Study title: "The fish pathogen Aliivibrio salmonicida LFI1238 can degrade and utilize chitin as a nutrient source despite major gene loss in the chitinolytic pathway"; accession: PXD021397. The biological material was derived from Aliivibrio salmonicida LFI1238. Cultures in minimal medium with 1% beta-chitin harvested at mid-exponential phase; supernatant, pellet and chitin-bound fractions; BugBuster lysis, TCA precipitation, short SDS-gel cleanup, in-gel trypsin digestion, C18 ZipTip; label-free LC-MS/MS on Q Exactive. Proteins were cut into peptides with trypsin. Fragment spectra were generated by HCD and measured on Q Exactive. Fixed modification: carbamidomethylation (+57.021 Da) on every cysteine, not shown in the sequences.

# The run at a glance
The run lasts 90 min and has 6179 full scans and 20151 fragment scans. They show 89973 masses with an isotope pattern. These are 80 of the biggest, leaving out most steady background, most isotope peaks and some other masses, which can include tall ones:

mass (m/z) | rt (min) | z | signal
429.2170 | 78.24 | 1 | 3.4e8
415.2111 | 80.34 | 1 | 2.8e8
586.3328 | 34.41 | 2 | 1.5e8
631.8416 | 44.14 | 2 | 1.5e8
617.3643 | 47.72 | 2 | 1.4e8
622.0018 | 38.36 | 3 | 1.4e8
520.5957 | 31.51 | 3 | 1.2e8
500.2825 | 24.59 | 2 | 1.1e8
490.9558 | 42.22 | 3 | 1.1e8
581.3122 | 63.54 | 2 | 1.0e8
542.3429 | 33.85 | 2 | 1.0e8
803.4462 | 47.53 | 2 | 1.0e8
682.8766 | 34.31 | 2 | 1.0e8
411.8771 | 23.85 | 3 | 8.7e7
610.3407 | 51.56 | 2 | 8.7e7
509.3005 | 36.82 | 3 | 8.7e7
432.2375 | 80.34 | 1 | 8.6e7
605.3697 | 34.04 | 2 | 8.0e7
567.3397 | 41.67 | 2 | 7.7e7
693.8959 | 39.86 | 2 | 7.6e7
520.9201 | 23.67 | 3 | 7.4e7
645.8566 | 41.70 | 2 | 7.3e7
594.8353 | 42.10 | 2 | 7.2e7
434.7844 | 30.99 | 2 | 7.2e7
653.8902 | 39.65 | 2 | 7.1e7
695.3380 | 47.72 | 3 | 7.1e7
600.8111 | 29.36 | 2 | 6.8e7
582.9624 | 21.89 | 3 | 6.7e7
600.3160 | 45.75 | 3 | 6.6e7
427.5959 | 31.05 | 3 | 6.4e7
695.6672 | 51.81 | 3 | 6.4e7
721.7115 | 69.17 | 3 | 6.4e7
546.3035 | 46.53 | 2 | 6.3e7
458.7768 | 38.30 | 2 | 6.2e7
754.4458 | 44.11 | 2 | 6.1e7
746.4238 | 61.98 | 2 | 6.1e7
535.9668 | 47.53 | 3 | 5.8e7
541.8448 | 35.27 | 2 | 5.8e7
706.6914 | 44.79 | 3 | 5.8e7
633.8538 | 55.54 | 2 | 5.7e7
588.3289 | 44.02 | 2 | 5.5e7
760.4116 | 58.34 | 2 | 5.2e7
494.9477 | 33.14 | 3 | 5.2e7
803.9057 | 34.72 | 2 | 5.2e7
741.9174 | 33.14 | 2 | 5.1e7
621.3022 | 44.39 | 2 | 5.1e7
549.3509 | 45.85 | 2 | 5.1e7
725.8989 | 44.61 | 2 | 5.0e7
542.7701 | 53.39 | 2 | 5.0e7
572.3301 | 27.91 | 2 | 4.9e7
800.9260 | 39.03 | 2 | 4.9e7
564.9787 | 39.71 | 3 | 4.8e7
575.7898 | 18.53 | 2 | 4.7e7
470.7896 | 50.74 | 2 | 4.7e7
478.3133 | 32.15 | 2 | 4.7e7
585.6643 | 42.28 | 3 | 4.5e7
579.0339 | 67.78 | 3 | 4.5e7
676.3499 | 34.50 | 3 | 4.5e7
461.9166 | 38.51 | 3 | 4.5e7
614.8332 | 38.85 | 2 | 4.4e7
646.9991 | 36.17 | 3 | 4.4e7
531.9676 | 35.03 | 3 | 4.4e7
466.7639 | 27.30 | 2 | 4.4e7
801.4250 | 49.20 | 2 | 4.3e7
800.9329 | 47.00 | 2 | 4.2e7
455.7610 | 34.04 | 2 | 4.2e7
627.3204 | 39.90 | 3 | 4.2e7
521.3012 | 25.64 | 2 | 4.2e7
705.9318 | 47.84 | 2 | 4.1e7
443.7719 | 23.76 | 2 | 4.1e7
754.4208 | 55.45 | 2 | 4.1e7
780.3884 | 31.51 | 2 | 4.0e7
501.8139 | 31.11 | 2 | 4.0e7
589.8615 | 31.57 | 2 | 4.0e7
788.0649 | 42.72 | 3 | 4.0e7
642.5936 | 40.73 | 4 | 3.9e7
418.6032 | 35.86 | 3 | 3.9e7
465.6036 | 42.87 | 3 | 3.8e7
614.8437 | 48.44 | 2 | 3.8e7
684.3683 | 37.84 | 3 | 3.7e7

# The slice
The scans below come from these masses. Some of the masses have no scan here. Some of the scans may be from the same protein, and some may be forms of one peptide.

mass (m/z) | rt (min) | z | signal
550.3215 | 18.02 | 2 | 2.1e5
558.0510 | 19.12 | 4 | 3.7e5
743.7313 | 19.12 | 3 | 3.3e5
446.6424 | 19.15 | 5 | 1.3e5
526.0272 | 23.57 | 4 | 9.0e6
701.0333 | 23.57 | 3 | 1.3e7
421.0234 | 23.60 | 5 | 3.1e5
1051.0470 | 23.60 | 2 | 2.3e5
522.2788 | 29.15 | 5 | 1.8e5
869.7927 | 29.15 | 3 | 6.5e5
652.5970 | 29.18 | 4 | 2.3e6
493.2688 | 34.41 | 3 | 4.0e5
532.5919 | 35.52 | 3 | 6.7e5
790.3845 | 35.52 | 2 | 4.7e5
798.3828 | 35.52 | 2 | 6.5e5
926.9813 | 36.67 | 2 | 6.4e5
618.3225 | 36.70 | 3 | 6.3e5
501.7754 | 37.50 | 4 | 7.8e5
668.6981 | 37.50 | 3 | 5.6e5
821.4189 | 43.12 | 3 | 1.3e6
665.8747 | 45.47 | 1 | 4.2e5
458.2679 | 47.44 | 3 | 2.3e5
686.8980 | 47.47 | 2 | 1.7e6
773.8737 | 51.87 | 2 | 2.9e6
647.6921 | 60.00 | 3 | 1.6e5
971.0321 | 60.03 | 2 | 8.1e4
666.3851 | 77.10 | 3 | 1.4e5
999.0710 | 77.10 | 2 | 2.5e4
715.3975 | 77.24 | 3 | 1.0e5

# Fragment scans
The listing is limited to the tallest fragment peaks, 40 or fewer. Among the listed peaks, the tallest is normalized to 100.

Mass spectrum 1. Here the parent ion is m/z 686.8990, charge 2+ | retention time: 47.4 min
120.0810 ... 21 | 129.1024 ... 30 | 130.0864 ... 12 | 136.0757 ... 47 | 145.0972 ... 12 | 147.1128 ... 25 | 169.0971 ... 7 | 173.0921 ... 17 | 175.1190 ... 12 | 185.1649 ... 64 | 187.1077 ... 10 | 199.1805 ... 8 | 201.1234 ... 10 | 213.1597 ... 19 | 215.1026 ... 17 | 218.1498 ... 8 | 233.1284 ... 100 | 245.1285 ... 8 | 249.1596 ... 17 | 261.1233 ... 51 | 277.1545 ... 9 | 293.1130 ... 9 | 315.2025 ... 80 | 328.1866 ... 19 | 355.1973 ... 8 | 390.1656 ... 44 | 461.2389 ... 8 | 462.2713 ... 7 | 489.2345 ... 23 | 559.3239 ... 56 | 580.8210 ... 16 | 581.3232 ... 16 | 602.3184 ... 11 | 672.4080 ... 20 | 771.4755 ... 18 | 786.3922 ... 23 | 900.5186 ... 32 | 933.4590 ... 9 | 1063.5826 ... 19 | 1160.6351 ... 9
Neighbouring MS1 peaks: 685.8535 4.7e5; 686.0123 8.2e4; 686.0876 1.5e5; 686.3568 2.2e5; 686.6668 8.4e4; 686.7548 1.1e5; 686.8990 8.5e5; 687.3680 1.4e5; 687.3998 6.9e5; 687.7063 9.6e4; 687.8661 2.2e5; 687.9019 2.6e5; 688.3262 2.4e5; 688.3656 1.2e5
Peak labels: 120.0810 immonium F; 129.1024 y1-H2O; 130.0864 y1-NH3; 136.0757 immonium Y; 147.1128 y1; 169.0971 PA internal; 185.1649 a2; 201.1234 y2-NH3; 213.1597 b2; 218.1498 y2; 233.1284 PY-CO internal; 245.1285 PF internal; 261.1233 PY internal; 293.1130 YE internal; 315.2025 y3; 390.1656 PYE internal; 462.2713 y4; 489.2345 VPYE internal; 559.3239 y5; 580.8210 y10^2; 581.3232 y10^2+i; 602.3184 b5; 672.4080 y6; 771.4755 y7; 900.5186 y8; 1063.5826 y9; 1160.6351 y10
Candidate: LVPYEVLPFPAK 99%

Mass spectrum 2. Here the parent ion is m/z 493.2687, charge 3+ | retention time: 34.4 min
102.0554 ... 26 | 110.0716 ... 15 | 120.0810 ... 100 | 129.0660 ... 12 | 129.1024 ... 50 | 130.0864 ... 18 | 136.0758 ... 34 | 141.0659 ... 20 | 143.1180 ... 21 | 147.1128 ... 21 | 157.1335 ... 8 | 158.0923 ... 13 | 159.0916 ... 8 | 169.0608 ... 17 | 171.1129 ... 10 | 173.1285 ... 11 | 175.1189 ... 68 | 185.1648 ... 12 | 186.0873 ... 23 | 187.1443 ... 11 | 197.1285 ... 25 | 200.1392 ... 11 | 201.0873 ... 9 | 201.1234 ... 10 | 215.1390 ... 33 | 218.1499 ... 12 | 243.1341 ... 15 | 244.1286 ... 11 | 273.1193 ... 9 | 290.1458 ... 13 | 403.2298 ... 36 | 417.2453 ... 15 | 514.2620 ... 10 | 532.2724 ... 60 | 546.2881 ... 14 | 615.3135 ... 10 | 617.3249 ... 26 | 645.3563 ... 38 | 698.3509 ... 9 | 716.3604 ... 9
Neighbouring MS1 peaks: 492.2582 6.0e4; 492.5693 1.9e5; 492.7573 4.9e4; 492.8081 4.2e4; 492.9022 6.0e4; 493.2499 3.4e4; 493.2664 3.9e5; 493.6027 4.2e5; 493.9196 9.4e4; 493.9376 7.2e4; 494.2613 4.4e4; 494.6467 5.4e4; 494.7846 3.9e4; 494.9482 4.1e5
Peak labels: 102.0554 a1; 120.0810 immonium F; 158.0923 y1-NH3; 173.1285 TV-CO internal; 175.1189 y1; 201.1234 TV internal; 215.1390 a2; 243.1341 b2; 244.1286 DK internal; 273.1193 y2-NH3; 290.1458 y2; 403.2298 y3; 514.2620 y4-H2O; 532.2724 y4; 615.3135 b5-H2O; 645.3563 y5; 716.3604 b6-H2O
Candidate: EIDKFTVIELDR 99%

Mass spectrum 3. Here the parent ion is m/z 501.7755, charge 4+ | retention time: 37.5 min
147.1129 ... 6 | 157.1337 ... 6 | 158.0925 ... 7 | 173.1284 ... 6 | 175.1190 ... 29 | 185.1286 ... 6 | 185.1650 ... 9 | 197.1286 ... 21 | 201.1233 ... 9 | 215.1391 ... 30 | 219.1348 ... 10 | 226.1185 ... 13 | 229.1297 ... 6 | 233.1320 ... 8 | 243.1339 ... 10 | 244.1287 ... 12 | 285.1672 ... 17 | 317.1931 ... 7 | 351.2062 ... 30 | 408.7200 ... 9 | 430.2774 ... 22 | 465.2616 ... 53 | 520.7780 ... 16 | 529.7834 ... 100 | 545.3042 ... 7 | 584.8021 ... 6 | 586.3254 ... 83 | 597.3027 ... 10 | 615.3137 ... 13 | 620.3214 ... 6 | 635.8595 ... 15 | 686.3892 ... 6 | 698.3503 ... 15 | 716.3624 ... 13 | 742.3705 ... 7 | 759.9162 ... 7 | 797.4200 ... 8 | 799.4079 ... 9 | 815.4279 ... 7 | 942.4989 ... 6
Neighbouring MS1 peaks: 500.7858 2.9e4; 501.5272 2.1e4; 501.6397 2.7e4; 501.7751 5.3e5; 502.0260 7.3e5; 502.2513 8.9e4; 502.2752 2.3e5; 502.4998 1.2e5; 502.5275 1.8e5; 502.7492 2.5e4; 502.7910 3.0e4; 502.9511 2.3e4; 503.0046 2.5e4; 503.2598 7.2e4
Peak labels: 157.1337 LA-CO internal; 158.0925 y1-NH3; 173.1284 TV-CO internal; 175.1190 y1; 185.1286 LA internal; 201.1233 TV internal; 215.1391 a2; 229.1297 y2-NH3; 243.1339 b2; 244.1287 DK internal; 317.1931 y3; 351.2062 y6^2; 408.7200 y7^2; 430.2774 y4; 465.2616 y8^2; 520.7780 y9-H2O^2; 529.7834 y9^2; 545.3042 y5; 586.3254 y10^2; 615.3137 b5-H2O; 635.8595 y11^2; 686.3892 y12^2; 716.3624 b6-H2O; 759.9162 y13^2; 799.4079 y7-NH3; 815.4279 b7-H2O
Candidate: EIDKFTVIELDRDLAAR 99%

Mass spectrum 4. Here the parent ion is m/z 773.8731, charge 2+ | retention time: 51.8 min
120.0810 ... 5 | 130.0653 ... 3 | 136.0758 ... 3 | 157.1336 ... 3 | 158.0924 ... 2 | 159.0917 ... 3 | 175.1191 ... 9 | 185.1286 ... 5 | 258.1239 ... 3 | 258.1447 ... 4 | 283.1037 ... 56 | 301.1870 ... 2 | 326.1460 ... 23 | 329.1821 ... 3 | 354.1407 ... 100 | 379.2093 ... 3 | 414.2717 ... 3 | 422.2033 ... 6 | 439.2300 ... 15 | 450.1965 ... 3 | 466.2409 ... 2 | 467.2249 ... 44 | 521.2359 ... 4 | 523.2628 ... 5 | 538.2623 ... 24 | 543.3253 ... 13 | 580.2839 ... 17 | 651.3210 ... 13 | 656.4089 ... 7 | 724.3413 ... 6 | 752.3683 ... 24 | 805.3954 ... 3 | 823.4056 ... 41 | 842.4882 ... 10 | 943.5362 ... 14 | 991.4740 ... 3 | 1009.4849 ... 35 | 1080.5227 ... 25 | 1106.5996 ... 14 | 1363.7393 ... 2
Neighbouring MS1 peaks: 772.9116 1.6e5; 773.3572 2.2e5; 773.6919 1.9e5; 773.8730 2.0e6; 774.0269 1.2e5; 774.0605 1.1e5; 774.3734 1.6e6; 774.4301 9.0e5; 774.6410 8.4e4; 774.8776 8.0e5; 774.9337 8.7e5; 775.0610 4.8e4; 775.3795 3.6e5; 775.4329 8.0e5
Peak labels: 120.0810 immonium F; 157.1336 AL-CO internal; 158.0924 y1-NH3; 159.0917 immonium W; 175.1191 y1; 185.1286 AL internal; 258.1239 AW internal; 283.1037 b3; 326.1460 a4; 354.1407 b4; 379.2093 y3; 439.2300 a5; 450.1965 b5-NH3; 466.2409 y4; 467.2249 b5; 521.2359 b6-NH3; 523.2628 y5; 538.2623 b6; 580.2839 y6; 651.3210 y7; 724.3413 b7; 752.3683 y8; 805.3954 y9-H2O; 823.4056 y9; 991.4740 y10-H2O; 1009.4849 y10; 1080.5227 y11
Candidate: [-17.0265]-QGNALAWATAGGSGFR 99%

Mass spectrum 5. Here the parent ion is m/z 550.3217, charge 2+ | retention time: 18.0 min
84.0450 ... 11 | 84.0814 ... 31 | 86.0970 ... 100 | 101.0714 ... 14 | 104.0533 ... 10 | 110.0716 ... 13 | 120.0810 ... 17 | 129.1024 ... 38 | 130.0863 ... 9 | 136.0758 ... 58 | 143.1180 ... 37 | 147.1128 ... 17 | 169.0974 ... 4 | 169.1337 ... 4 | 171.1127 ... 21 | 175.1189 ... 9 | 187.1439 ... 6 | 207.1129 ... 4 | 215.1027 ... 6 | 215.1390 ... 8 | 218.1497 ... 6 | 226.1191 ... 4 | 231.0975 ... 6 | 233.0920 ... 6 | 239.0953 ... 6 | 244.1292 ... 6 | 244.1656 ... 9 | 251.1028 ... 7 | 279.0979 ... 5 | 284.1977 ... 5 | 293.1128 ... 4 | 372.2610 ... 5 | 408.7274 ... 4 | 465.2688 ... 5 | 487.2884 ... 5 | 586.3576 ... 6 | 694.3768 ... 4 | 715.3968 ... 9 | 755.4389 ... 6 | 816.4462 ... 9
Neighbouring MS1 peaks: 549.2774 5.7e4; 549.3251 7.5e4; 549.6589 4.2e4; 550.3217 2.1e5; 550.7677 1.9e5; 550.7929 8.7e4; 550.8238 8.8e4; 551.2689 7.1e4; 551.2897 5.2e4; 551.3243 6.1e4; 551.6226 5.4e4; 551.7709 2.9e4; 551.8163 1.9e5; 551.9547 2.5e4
Peak labels: 84.0450 immonium E-H2O; 84.0814 immonium K-NH3; 86.0970 immonium L/I; 129.1024 y1-H2O; 130.0863 y1-NH3; 143.1180 a2; 147.1128 y1; 171.1127 b2; 187.1439 LT-CO internal; 215.1027 VD internal; 215.1390 LT internal; 231.0975 TE internal; 244.1292 DK internal; 244.1656 y2; 284.1977 b3; 372.2610 y3; 408.7274 y7^2; 465.2688 y8^2; 487.2884 y4; 586.3576 y5; 715.3968 y6; 816.4462 y7
Candidate: GLLTEVDKPK 99%

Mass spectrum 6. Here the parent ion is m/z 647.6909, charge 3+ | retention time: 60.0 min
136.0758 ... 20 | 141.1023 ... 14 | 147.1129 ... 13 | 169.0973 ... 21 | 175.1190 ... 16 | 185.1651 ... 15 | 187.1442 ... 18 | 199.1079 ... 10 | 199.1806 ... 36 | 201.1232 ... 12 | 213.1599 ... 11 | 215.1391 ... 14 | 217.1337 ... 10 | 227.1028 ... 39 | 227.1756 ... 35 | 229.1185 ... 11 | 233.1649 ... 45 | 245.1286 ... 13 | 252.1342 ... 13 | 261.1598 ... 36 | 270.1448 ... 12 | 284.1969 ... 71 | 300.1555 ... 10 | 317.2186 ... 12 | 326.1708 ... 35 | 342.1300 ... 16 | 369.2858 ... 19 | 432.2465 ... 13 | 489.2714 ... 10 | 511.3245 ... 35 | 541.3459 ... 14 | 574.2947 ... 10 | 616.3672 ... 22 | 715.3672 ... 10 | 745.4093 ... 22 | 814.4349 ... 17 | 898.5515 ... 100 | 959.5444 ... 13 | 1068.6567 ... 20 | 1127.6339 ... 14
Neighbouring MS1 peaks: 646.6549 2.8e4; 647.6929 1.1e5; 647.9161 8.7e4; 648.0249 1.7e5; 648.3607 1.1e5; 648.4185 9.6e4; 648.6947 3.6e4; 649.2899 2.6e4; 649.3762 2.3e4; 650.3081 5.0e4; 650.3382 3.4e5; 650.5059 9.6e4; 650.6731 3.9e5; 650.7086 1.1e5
Peak labels: 147.1129 y1; 233.1649 a2; 252.1342 PAT-H2O internal; 261.1598 b2; 270.1448 PAT internal; 300.1555 AID internal; 317.2186 y3; 326.1708 LDP internal; 342.1300 DPE internal; 432.2465 y4; 489.2714 b4; 616.3672 y6; 715.3672 b6; 745.4093 y7; 814.4349 b7; 959.5444 y9; 1127.6339 y11
Candidate: LFLDPEVPATLEAIDAVK 99%
Likely also present: LLGLPFIAVVPR, charge 2, m/z 647.92; its peaks: 175.1190 y1; 227.1756 b2; 284.1969 b3; 541.3459 y5; 898.5515 y8; 1068.6567 y10

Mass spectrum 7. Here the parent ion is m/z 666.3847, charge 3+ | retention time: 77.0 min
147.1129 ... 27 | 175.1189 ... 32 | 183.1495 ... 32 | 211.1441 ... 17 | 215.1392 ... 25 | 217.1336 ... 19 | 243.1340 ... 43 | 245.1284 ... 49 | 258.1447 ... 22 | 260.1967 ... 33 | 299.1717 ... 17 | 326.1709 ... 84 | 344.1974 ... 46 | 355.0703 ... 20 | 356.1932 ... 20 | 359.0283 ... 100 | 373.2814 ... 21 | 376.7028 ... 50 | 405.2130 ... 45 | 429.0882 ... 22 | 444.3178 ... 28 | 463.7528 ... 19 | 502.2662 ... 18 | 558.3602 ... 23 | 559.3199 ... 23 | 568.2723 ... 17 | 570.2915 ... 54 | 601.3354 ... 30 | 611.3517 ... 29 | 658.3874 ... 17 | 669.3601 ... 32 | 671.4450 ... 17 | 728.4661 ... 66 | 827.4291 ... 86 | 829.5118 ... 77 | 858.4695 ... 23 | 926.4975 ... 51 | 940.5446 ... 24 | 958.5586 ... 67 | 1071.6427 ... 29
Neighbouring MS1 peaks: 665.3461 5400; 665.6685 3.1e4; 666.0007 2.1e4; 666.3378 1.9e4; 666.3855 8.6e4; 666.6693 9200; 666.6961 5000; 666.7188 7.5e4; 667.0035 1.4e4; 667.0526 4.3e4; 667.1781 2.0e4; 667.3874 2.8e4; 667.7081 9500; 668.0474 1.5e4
Peak labels: 147.1129 y1; 183.1495 a2; 211.1441 b2; 215.1392 IE-CO internal; 217.1336 PF-CO internal; 243.1340 IE internal; 245.1284 PF internal; 258.1447 VTG internal; 260.1967 y2; 299.1717 LNA internal; 326.1709 b3; 344.1974 PFV internal; 356.1932 GLNA internal; 373.2814 y3; 405.2130 b4-H2O; 444.3178 y4; 502.2662 PFVTG internal; 558.3602 y5; 570.2915 b5; 601.3354 PFVTGV internal; 669.3601 b6; 671.4450 y6; 728.4661 y7; 827.4291 b8; 829.5118 y8; 926.4975 b9; 940.5446 y9-H2O; 958.5586 y9; 1071.6427 y10
Candidate: PLDPFVTGVIETGLNALLK 99%

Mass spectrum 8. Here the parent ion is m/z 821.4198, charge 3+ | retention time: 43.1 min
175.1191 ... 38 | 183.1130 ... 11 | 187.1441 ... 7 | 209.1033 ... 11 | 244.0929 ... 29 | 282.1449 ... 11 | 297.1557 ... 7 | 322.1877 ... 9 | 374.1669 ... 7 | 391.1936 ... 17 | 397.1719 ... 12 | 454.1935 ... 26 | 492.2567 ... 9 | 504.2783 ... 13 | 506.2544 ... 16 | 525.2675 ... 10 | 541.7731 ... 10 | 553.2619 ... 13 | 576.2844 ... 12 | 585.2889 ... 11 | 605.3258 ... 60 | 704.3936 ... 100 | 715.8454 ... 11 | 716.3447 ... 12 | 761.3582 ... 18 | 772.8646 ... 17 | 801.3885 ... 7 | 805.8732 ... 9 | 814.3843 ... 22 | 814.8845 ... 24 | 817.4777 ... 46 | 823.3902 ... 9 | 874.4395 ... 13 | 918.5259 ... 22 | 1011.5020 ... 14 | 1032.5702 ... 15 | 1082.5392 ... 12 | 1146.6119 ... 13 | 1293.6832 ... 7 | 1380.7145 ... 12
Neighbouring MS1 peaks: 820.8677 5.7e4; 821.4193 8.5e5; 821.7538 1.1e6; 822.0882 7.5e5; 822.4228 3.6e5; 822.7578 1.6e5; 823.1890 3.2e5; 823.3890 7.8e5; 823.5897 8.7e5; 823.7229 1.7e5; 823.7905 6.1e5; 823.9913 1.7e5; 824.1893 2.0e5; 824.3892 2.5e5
Peak labels: 175.1191 y1; 183.1130 a2; 209.1033 AH internal; 244.0929 ADG internal; 282.1449 b3; 322.1877 AHI internal; 374.1669 y3-NH3; 391.1936 y3; 397.1719 b4; 454.1935 b5; 504.2783 y4; 506.2544 b10^2; 525.2675 a6; 541.7731 b11^2; 553.2619 b6; 576.2844 b12-H2O^2; 585.2889 b12^2; 605.3258 y5; 704.3936 y6; 715.8454 b14^2; 716.3447 b14^2+i; 761.3582 b8; 772.8646 b15^2; 814.3843 b16-H2O^2; 814.8845 b16-NH3^2; 817.4777 y7; 823.3902 b16^2; 874.4395 b9; 918.5259 y8; 1011.5020 b10; 1032.5702 y9; 1082.5392 b11; 1146.6119 y10; 1293.6832 y11; 1380.7145 y12
Candidate: [-17.0265]-QVADGVAHIHASFNNTIVTITDR 99%

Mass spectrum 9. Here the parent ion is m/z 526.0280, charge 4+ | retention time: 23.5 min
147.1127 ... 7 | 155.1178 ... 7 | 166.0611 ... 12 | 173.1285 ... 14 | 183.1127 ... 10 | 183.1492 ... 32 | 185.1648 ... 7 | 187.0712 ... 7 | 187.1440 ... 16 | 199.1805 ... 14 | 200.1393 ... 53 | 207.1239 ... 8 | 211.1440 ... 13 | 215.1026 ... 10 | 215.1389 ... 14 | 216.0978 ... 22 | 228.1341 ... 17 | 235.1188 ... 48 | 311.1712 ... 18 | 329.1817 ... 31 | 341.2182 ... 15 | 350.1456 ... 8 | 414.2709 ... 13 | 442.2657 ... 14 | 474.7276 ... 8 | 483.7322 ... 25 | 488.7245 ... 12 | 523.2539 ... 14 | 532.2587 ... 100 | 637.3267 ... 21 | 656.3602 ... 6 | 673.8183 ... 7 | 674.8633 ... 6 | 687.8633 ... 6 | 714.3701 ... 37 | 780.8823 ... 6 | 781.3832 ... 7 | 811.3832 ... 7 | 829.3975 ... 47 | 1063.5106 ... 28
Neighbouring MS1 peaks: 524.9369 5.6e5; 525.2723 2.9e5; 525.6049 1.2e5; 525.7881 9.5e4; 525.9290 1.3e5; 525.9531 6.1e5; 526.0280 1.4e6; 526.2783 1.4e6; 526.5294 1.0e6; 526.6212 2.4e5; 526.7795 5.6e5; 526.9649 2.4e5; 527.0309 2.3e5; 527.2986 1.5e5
Peak labels: 147.1127 y1; 183.1492 PI-CO internal; 187.0712 DA internal; 187.1440 a2; 200.1393 NI-CO internal; 207.1239 PH-CO internal; 211.1440 PI internal; 215.1026 VD internal; 215.1389 b2; 216.0978 TN internal; 228.1341 NI internal; 235.1188 PH internal; 311.1712 b3-H2O; 329.1817 b3; 341.2182 y3; 350.1456 PHN[+0.9840] internal; 414.2709 a4; 442.2657 b4; 483.7322 y8^2; 532.2587 y9^2; 637.3267 y11^2; 656.3602 b6; 714.3701 y6; 780.8823 y14^2; 781.3832 y14^2+i; 829.3975 y7; 1063.5106 y9
Candidate: ITNIVDATPIPHN[+0.9840]GCRPPK 99%

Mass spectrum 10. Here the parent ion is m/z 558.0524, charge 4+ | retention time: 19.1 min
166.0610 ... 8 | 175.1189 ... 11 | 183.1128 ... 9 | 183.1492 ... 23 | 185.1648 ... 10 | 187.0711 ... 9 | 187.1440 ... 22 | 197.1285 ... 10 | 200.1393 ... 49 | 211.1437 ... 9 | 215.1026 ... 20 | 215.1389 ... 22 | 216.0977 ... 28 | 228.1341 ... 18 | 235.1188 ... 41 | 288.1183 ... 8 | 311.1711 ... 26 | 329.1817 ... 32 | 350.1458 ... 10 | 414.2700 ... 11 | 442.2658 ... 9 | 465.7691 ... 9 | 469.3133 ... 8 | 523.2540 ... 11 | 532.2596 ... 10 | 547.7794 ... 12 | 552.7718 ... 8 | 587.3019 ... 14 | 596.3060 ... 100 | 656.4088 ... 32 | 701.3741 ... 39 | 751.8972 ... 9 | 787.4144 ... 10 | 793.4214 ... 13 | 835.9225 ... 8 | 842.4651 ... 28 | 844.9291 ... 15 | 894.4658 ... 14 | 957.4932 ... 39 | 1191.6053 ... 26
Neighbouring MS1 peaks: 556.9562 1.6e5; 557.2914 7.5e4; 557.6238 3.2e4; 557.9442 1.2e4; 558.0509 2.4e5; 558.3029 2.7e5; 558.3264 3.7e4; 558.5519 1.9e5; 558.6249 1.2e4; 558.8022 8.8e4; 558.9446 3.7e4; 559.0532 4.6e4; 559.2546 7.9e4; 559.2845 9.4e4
Compared with scan 9, this peptide measures about 128.10 Da heavier. Shared peaks include that scan's b2, b3 and b4. Shifted by that mass, divided by the ion's charge: scan 9's y3 to 469.3133 (y4 here), y6 to 842.4651 (y7 here), y7 to 957.4932 (y8 here), y8^2 to 547.7794 (y9^2 here), y9 to 1191.6053 (y10 here).
Peak labels: 183.1492 PI-CO internal; 187.0711 DA internal; 187.1440 a2; 197.1285 b2-H2O; 200.1393 NI-CO internal; 211.1437 PI internal; 215.1026 VD internal; 215.1389 b2; 216.0977 TN internal; 228.1341 NI internal; 235.1188 PH internal; 288.1183 DAT internal; 311.1711 b3-H2O; 329.1817 b3; 350.1458 PHN[+0.9840] internal; 414.2700 a4; 442.2658 b4; 469.3133 y4; 547.7794 y9^2; 596.3060 y10^2; 701.3741 y12^2; 751.8972 y13^2; 787.4144 y14^2; 835.9225 y15-H2O^2; 842.4651 y7; 844.9291 y15^2; 894.4658 y16^2; 957.4932 y8; 1191.6053 y10
Candidate: ITNIVDATPIPHN[+0.9840]GCRPPKK 99%

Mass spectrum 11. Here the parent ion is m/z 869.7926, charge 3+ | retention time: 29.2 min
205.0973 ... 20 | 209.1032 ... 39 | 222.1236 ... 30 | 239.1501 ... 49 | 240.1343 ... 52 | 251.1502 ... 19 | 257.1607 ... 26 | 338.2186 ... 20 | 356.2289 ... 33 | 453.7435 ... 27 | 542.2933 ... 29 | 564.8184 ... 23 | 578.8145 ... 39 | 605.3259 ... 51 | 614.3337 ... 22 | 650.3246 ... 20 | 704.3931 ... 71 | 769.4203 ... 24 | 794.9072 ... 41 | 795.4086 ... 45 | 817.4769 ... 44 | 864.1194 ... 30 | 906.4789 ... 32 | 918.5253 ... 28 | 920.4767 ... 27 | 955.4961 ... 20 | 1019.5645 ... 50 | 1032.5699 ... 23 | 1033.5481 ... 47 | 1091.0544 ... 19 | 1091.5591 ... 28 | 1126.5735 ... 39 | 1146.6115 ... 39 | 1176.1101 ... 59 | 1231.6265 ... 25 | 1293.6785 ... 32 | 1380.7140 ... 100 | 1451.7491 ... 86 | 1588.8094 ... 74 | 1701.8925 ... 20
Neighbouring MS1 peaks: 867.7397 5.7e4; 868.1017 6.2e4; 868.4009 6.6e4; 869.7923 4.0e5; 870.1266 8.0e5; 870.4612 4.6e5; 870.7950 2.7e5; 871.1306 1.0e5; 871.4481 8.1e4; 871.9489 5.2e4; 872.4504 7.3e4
Relative to scan 8, the neutral mass is about 145.12 Da heavier. Shared peaks include that scan's y5, y6, y7, y8, y9, y10, y11 and y12. Shifted by that mass, divided by the ion's charge: scan 8's b4 to 542.2933 (b5 here), b8 to 906.4789 (b9 here), b9 to 1019.5645 (b10 here), b10^2 to 578.8145 (b11^2 here), b11^2 to 614.3337 (b12^2 here).
Peak labels: 209.1032 AH internal; 239.1501 b2-H2O; 240.1343 b2-NH3; 251.1502 HI internal; 257.1607 b2; 338.2186 b3-H2O; 356.2289 b3; 453.7435 b9^2; 542.2933 b5; 578.8145 b11^2; 605.3259 y5; 614.3337 b12^2; 704.3931 y6; 769.4203 b8; 794.9072 y14^2; 795.4086 y14^2+i; 817.4769 y7; 864.1194 prec-NH3^3; 906.4789 b9; 918.5253 y8; 955.4961 y17^2; 1019.5645 b10; 1032.5699 y9; 1033.5481 y19^2; 1091.0544 y20^2; 1091.5591 y20^2+i; 1126.5735 y21^2; 1146.6115 y10; 1176.1101 y22^2; 1231.6265 y23-NH3^2; 1293.6785 y11; 1380.7140 y12; 1451.7491 y13; 1588.8094 y14; 1701.8925 y15
Candidate: KQVADGVAHIHASFNNTIVTITDR 99%

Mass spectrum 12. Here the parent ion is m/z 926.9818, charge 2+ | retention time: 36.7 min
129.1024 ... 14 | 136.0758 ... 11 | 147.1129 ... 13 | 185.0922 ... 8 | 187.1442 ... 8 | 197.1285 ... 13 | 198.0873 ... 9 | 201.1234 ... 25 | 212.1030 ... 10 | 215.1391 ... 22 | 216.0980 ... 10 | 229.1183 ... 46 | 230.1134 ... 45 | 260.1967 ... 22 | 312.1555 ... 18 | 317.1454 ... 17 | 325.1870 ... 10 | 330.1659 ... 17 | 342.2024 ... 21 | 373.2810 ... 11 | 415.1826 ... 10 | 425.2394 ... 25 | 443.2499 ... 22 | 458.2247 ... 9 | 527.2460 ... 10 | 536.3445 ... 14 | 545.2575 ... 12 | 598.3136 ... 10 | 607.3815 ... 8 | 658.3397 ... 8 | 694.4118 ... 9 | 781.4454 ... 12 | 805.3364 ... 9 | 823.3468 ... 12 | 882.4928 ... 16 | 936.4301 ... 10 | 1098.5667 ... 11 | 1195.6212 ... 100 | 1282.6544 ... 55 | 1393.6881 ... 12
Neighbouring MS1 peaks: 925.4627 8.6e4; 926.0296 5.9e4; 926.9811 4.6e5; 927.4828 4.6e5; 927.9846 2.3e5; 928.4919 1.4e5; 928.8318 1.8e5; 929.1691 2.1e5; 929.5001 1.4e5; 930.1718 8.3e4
Peak labels: 129.1024 y1-H2O; 136.0758 immonium Y; 147.1129 y1; 185.0922 SP internal; 187.1442 IT-CO internal; 197.1285 IT-H2O internal; 198.0873 QS-H2O internal; 201.1234 a2; 212.1030 TQ-H2O internal; 215.1391 IT internal; 216.0980 QS internal; 229.1183 b2; 230.1134 TQ internal; 260.1967 y2; 312.1555 DIT-H2O internal; 317.1454 TQS internal; 330.1659 DIT internal; 342.2024 b3; 373.2810 y3; 415.1826 PSET internal; 425.2394 b4-H2O; 443.2499 b4; 458.2247 DITQ internal; 536.3445 y4; 598.3136 y11^2; 607.3815 y5; 658.3397 b6; 694.4118 y6; 781.4454 y7; 882.4928 y8; 1098.5667 y10; 1195.6212 y11; 1282.6544 y12; 1393.6881 y13-NH3
Candidate: LDITQSPSETSSAYILK 99%

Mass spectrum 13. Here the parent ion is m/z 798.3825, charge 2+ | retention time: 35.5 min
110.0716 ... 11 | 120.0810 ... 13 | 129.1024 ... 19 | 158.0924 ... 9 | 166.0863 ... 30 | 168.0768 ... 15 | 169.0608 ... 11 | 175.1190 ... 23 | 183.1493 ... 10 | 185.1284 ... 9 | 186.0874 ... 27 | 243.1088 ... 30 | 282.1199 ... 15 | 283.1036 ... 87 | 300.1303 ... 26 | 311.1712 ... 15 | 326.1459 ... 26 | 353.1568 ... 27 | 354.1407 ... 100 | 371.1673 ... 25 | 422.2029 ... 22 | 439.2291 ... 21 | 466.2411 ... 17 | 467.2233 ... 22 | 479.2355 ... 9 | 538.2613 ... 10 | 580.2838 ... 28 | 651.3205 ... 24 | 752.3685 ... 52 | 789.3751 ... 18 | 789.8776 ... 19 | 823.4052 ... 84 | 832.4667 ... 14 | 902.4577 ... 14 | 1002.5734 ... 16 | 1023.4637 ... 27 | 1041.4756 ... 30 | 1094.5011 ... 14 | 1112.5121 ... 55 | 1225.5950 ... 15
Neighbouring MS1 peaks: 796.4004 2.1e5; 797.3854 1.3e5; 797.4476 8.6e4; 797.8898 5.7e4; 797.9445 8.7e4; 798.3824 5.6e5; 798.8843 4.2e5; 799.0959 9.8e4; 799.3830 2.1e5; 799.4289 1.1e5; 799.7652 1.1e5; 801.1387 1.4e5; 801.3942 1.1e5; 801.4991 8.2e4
Relative to scan 4, this peptide measures about 49.02 Da heavier. The peaks in common include scan 4's y1, y4, y6, y7, y8 and y9.
Peak labels: 120.0810 immonium F; 158.0924 a2; 168.0768 b2-H2O; 169.0608 b2-NH3; 175.1190 y1; 185.1284 AL internal; 186.0874 b2; 243.1088 GNA internal; 282.1199 b3-H2O; 283.1036 b3-NH3; 300.1303 b3; 353.1568 b4-H2O; 354.1407 b4-NH3; 371.1673 b4; 466.2411 y4; 467.2233 b5-NH3; 538.2613 b6-NH3; 580.2838 y6; 651.3205 y7; 752.3685 y8; 789.3751 prec-H2O^2; 789.8776 prec-H2O^2+i; 823.4052 y9; 1023.4637 y10-H2O; 1041.4756 y10; 1094.5011 y11-H2O; 1112.5121 y11; 1225.5950 y12
Candidate: QGNALAW[+31.9898]ATAGGSGFR 90%

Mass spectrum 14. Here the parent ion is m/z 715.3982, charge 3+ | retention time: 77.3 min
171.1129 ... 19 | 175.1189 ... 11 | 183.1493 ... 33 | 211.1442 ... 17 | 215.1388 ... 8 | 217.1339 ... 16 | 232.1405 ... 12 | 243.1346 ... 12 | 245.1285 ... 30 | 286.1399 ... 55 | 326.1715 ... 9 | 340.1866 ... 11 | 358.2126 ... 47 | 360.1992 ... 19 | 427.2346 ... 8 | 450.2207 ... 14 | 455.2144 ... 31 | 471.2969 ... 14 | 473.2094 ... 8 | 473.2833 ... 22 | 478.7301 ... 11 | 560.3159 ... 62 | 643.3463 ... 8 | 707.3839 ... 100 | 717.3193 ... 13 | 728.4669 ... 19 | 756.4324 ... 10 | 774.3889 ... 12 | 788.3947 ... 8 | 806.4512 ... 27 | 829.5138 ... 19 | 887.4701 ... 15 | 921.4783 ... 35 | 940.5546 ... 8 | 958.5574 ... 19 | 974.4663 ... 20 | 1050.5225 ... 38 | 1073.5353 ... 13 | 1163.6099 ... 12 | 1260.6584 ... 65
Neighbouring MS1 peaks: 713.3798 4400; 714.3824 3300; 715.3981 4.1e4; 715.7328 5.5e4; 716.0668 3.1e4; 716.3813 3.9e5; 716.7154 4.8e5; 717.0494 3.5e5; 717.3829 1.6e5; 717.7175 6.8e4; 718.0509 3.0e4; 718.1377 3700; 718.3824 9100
Against scan 7, the neutral mass is about 147.04 Da heavier. Recurring here: that scan's y7, y8 and y9. Moved by the same mass: that scan's b3 to 473.2094 (b4 here), b8 to 974.4663 (b9 here), b9 to 1073.5353 (b10 here).
Peak labels: 473.2094 b4; 728.4669 y7; 829.5138 y8; 940.5546 y9-H2O; 958.5574 y9; 974.4663 b9; 1073.5353 b10
Candidate: M[+15.9949]PLDPFVTGVIETGLNALLK 90%
Likely also present: AVDMPFLLPIEDVFSIQGR, charge 3, m/z 716.38; its peaks: 171.1129 b2; 175.1189 y1; 232.1405 y2; 286.1399 b3; 360.1992 y3; 473.2833 y4; 560.3159 y5; 707.3839 y6; 774.3889 b7; 806.4512 y7; 887.4701 b8; 921.4783 y8; 1050.5225 y9; 1163.6099 y10; 1260.6584 y11

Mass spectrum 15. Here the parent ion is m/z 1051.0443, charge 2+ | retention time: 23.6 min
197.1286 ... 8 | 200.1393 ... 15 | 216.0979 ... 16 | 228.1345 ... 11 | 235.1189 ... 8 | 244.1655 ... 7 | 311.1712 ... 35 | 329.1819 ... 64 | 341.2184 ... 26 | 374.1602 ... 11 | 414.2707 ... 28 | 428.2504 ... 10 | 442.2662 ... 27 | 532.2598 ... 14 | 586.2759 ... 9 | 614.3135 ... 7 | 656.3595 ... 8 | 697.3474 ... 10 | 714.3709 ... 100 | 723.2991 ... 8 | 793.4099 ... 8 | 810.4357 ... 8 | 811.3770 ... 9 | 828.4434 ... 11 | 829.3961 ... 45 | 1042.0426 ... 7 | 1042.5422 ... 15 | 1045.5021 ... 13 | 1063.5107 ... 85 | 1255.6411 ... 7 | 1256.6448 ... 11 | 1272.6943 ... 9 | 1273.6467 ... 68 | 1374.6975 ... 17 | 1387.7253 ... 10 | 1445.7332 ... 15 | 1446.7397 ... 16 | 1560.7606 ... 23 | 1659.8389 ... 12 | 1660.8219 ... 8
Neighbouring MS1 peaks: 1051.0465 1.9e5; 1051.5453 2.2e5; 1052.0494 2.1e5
The same neutral mass as scan 9, in a different charge state and at about the same time. Recurring here: scan 9's b3, b4, b6, y3, y6, y7, y9 and y9^2.
Peak labels: 197.1286 b2-H2O; 200.1393 NI-CO internal; 216.0979 TN internal; 228.1345 NI internal; 235.1189 PH internal; 244.1655 y2; 311.1712 b3-H2O; 329.1819 b3; 341.2184 y3; 374.1602 GCR internal; 414.2707 a4; 428.2504 TNIV internal; 442.2662 b4; 532.2598 y9^2; 656.3595 b6; 697.3474 y6-NH3; 714.3709 y6; 723.2991 PHN[+0.9840]GCR internal; 810.4357 b8-H2O; 828.4434 b8; 829.3961 y7; 1042.0426 prec-H2O^2; 1042.5422 prec-NH3^2; 1063.5107 y9; 1272.6943 b12; 1273.6467 y11; 1374.6975 y12; 1387.7253 b13; 1445.7332 y13; 1446.7397 y13+i; 1560.7606 y14; 1659.8389 y15
Candidate: ITNIVDATPIPHN[+0.9840]GCRPPK 99%

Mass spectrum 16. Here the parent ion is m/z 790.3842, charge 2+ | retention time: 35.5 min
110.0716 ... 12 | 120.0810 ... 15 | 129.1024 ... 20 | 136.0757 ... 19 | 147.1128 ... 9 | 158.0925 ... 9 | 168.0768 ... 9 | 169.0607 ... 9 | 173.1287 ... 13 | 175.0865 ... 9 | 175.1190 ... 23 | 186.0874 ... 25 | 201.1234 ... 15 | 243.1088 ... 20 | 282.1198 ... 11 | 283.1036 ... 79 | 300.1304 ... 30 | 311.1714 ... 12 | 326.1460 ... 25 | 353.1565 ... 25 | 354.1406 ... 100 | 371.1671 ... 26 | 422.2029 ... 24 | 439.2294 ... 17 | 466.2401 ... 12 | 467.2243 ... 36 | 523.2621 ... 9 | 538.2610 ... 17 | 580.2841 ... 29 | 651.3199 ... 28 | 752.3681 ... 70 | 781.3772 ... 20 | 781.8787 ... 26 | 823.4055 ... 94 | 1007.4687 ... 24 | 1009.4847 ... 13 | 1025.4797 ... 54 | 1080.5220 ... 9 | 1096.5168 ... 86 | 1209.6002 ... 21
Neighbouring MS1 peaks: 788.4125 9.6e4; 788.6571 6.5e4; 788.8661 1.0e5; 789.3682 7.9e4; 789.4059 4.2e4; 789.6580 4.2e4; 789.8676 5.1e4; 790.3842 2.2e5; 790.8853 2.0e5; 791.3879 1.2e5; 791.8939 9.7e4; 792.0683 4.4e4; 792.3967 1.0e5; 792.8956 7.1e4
Compared with scan 13, this peptide measures about 16.00 Da lighter. Shared peaks include that scan's b3, b4, y1, y4, y6, y7, y8 and y9. Shifted by that mass: that scan's y10 to 1025.4797, y11 to 1096.5168, y12 to 1209.6002.
Peak labels: 120.0810 immonium F; 158.0925 a2; 168.0768 b2-H2O; 169.0607 b2-NH3; 175.1190 y1; 186.0874 b2; 243.1088 GNA internal; 282.1198 b3-H2O; 283.1036 b3-NH3; 300.1304 b3; 353.1565 b4-H2O; 354.1406 b4-NH3; 371.1671 b4; 466.2401 y4; 467.2243 b5-NH3; 523.2621 y5; 538.2610 b6-NH3; 580.2841 y6; 651.3199 y7; 752.3681 y8; 781.3772 prec-H2O^2; 781.8787 prec-H2O^2+i; 823.4055 y9; 1007.4687 y10-H2O; 1025.4797 y10; 1096.5168 y11; 1209.6002 y12
Candidate: QGNALAW[+15.9949]ATAGGSGFR 75%

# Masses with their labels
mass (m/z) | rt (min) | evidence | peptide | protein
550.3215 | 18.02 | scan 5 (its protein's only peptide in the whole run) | GLLTEVDKPK | Transporter, BCCT family (B6EK17) (rests on one peptide)
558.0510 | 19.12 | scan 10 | ITNIVDATPIPHN[+0.9840]GCRPPKK | rpsK
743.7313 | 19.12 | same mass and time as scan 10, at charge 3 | ITNIVDATPIPHN[+0.9840]GCRPPKK | rpsK
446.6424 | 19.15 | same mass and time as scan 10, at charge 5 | ITNIVDATPIPHN[+0.9840]GCRPPKK | rpsK
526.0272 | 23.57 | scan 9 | ITNIVDATPIPHN[+0.9840]GCRPPK | rpsK
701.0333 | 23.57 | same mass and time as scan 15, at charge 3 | ITNIVDATPIPHN[+0.9840]GCRPPK | rpsK
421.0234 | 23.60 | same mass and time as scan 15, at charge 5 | ITNIVDATPIPHN[+0.9840]GCRPPK | rpsK
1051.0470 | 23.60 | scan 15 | ITNIVDATPIPHN[+0.9840]GCRPPK | rpsK
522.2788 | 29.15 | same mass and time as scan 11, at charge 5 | KQVADGVAHIHASFNNTIVTITDR | rpsK
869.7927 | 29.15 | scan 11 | KQVADGVAHIHASFNNTIVTITDR | rpsK
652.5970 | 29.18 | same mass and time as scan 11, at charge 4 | KQVADGVAHIHASFNNTIVTITDR | rpsK
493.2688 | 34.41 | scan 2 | EIDKFTVIELDR | rsmA
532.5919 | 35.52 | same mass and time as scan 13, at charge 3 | QGNALAW[+31.9898]ATAGGSGFR | rpsK
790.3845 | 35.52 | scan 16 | QGNALAW[+15.9949]ATAGGSGFR (uncertain) | rpsK, if the peptide is right
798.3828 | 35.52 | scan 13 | QGNALAW[+31.9898]ATAGGSGFR | rpsK
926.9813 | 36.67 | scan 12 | LDITQSPSETSSAYILK | lpoA
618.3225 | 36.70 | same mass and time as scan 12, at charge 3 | LDITQSPSETSSAYILK | lpoA
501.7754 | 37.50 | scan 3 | EIDKFTVIELDRDLAAR | rsmA
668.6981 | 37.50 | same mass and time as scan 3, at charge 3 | EIDKFTVIELDRDLAAR | rsmA
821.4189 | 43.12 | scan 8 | [-17.0265]-QVADGVAHIHASFNNTIVTITDR | rpsK
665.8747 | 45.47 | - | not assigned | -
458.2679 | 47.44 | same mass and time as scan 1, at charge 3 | LVPYEVLPFPAK | rsmA
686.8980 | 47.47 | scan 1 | LVPYEVLPFPAK | rsmA
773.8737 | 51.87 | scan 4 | [-17.0265]-QGNALAWATAGGSGFR | rpsK
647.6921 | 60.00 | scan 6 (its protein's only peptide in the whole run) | LFLDPEVPATLEAIDAVK | Putative gluconeogenesis factor (B6EGI1) (rests on one peptide)
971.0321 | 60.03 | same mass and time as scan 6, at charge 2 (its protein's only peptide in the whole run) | LFLDPEVPATLEAIDAVK | Putative gluconeogenesis factor (B6EGI1) (rests on one peptide)
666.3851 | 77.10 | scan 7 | PLDPFVTGVIETGLNALLK | ubiJ
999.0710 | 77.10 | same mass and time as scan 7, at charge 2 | PLDPFVTGVIETGLNALLK | ubiJ
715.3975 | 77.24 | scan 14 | M[+15.9949]PLDPFVTGVIETGLNALLK | ubiJ

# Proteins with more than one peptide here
- Scans 1, 2 and 3: 3 peptides of Ribosomal RNA small subunit methyltransferase A (rsmA, B6EL48). These scans cover residues 60-76 and 195-206 of its 277 residues.
- Scans 4, 8, 9, 10, 11, 13 and 15: 5 peptides of Small ribosomal subunit protein uS11 (rpsK, B6EPU7). These scans cover residues 14-53 and 107-126 of its 129 residues. Scan 16 may belong here too.
- Scans 7 and 14: 2 peptides of Ubiquinone biosynthesis accessory factor UbiJ (ubiJ, B6EHA5). These scans cover residues 1-20 of its 207 residues.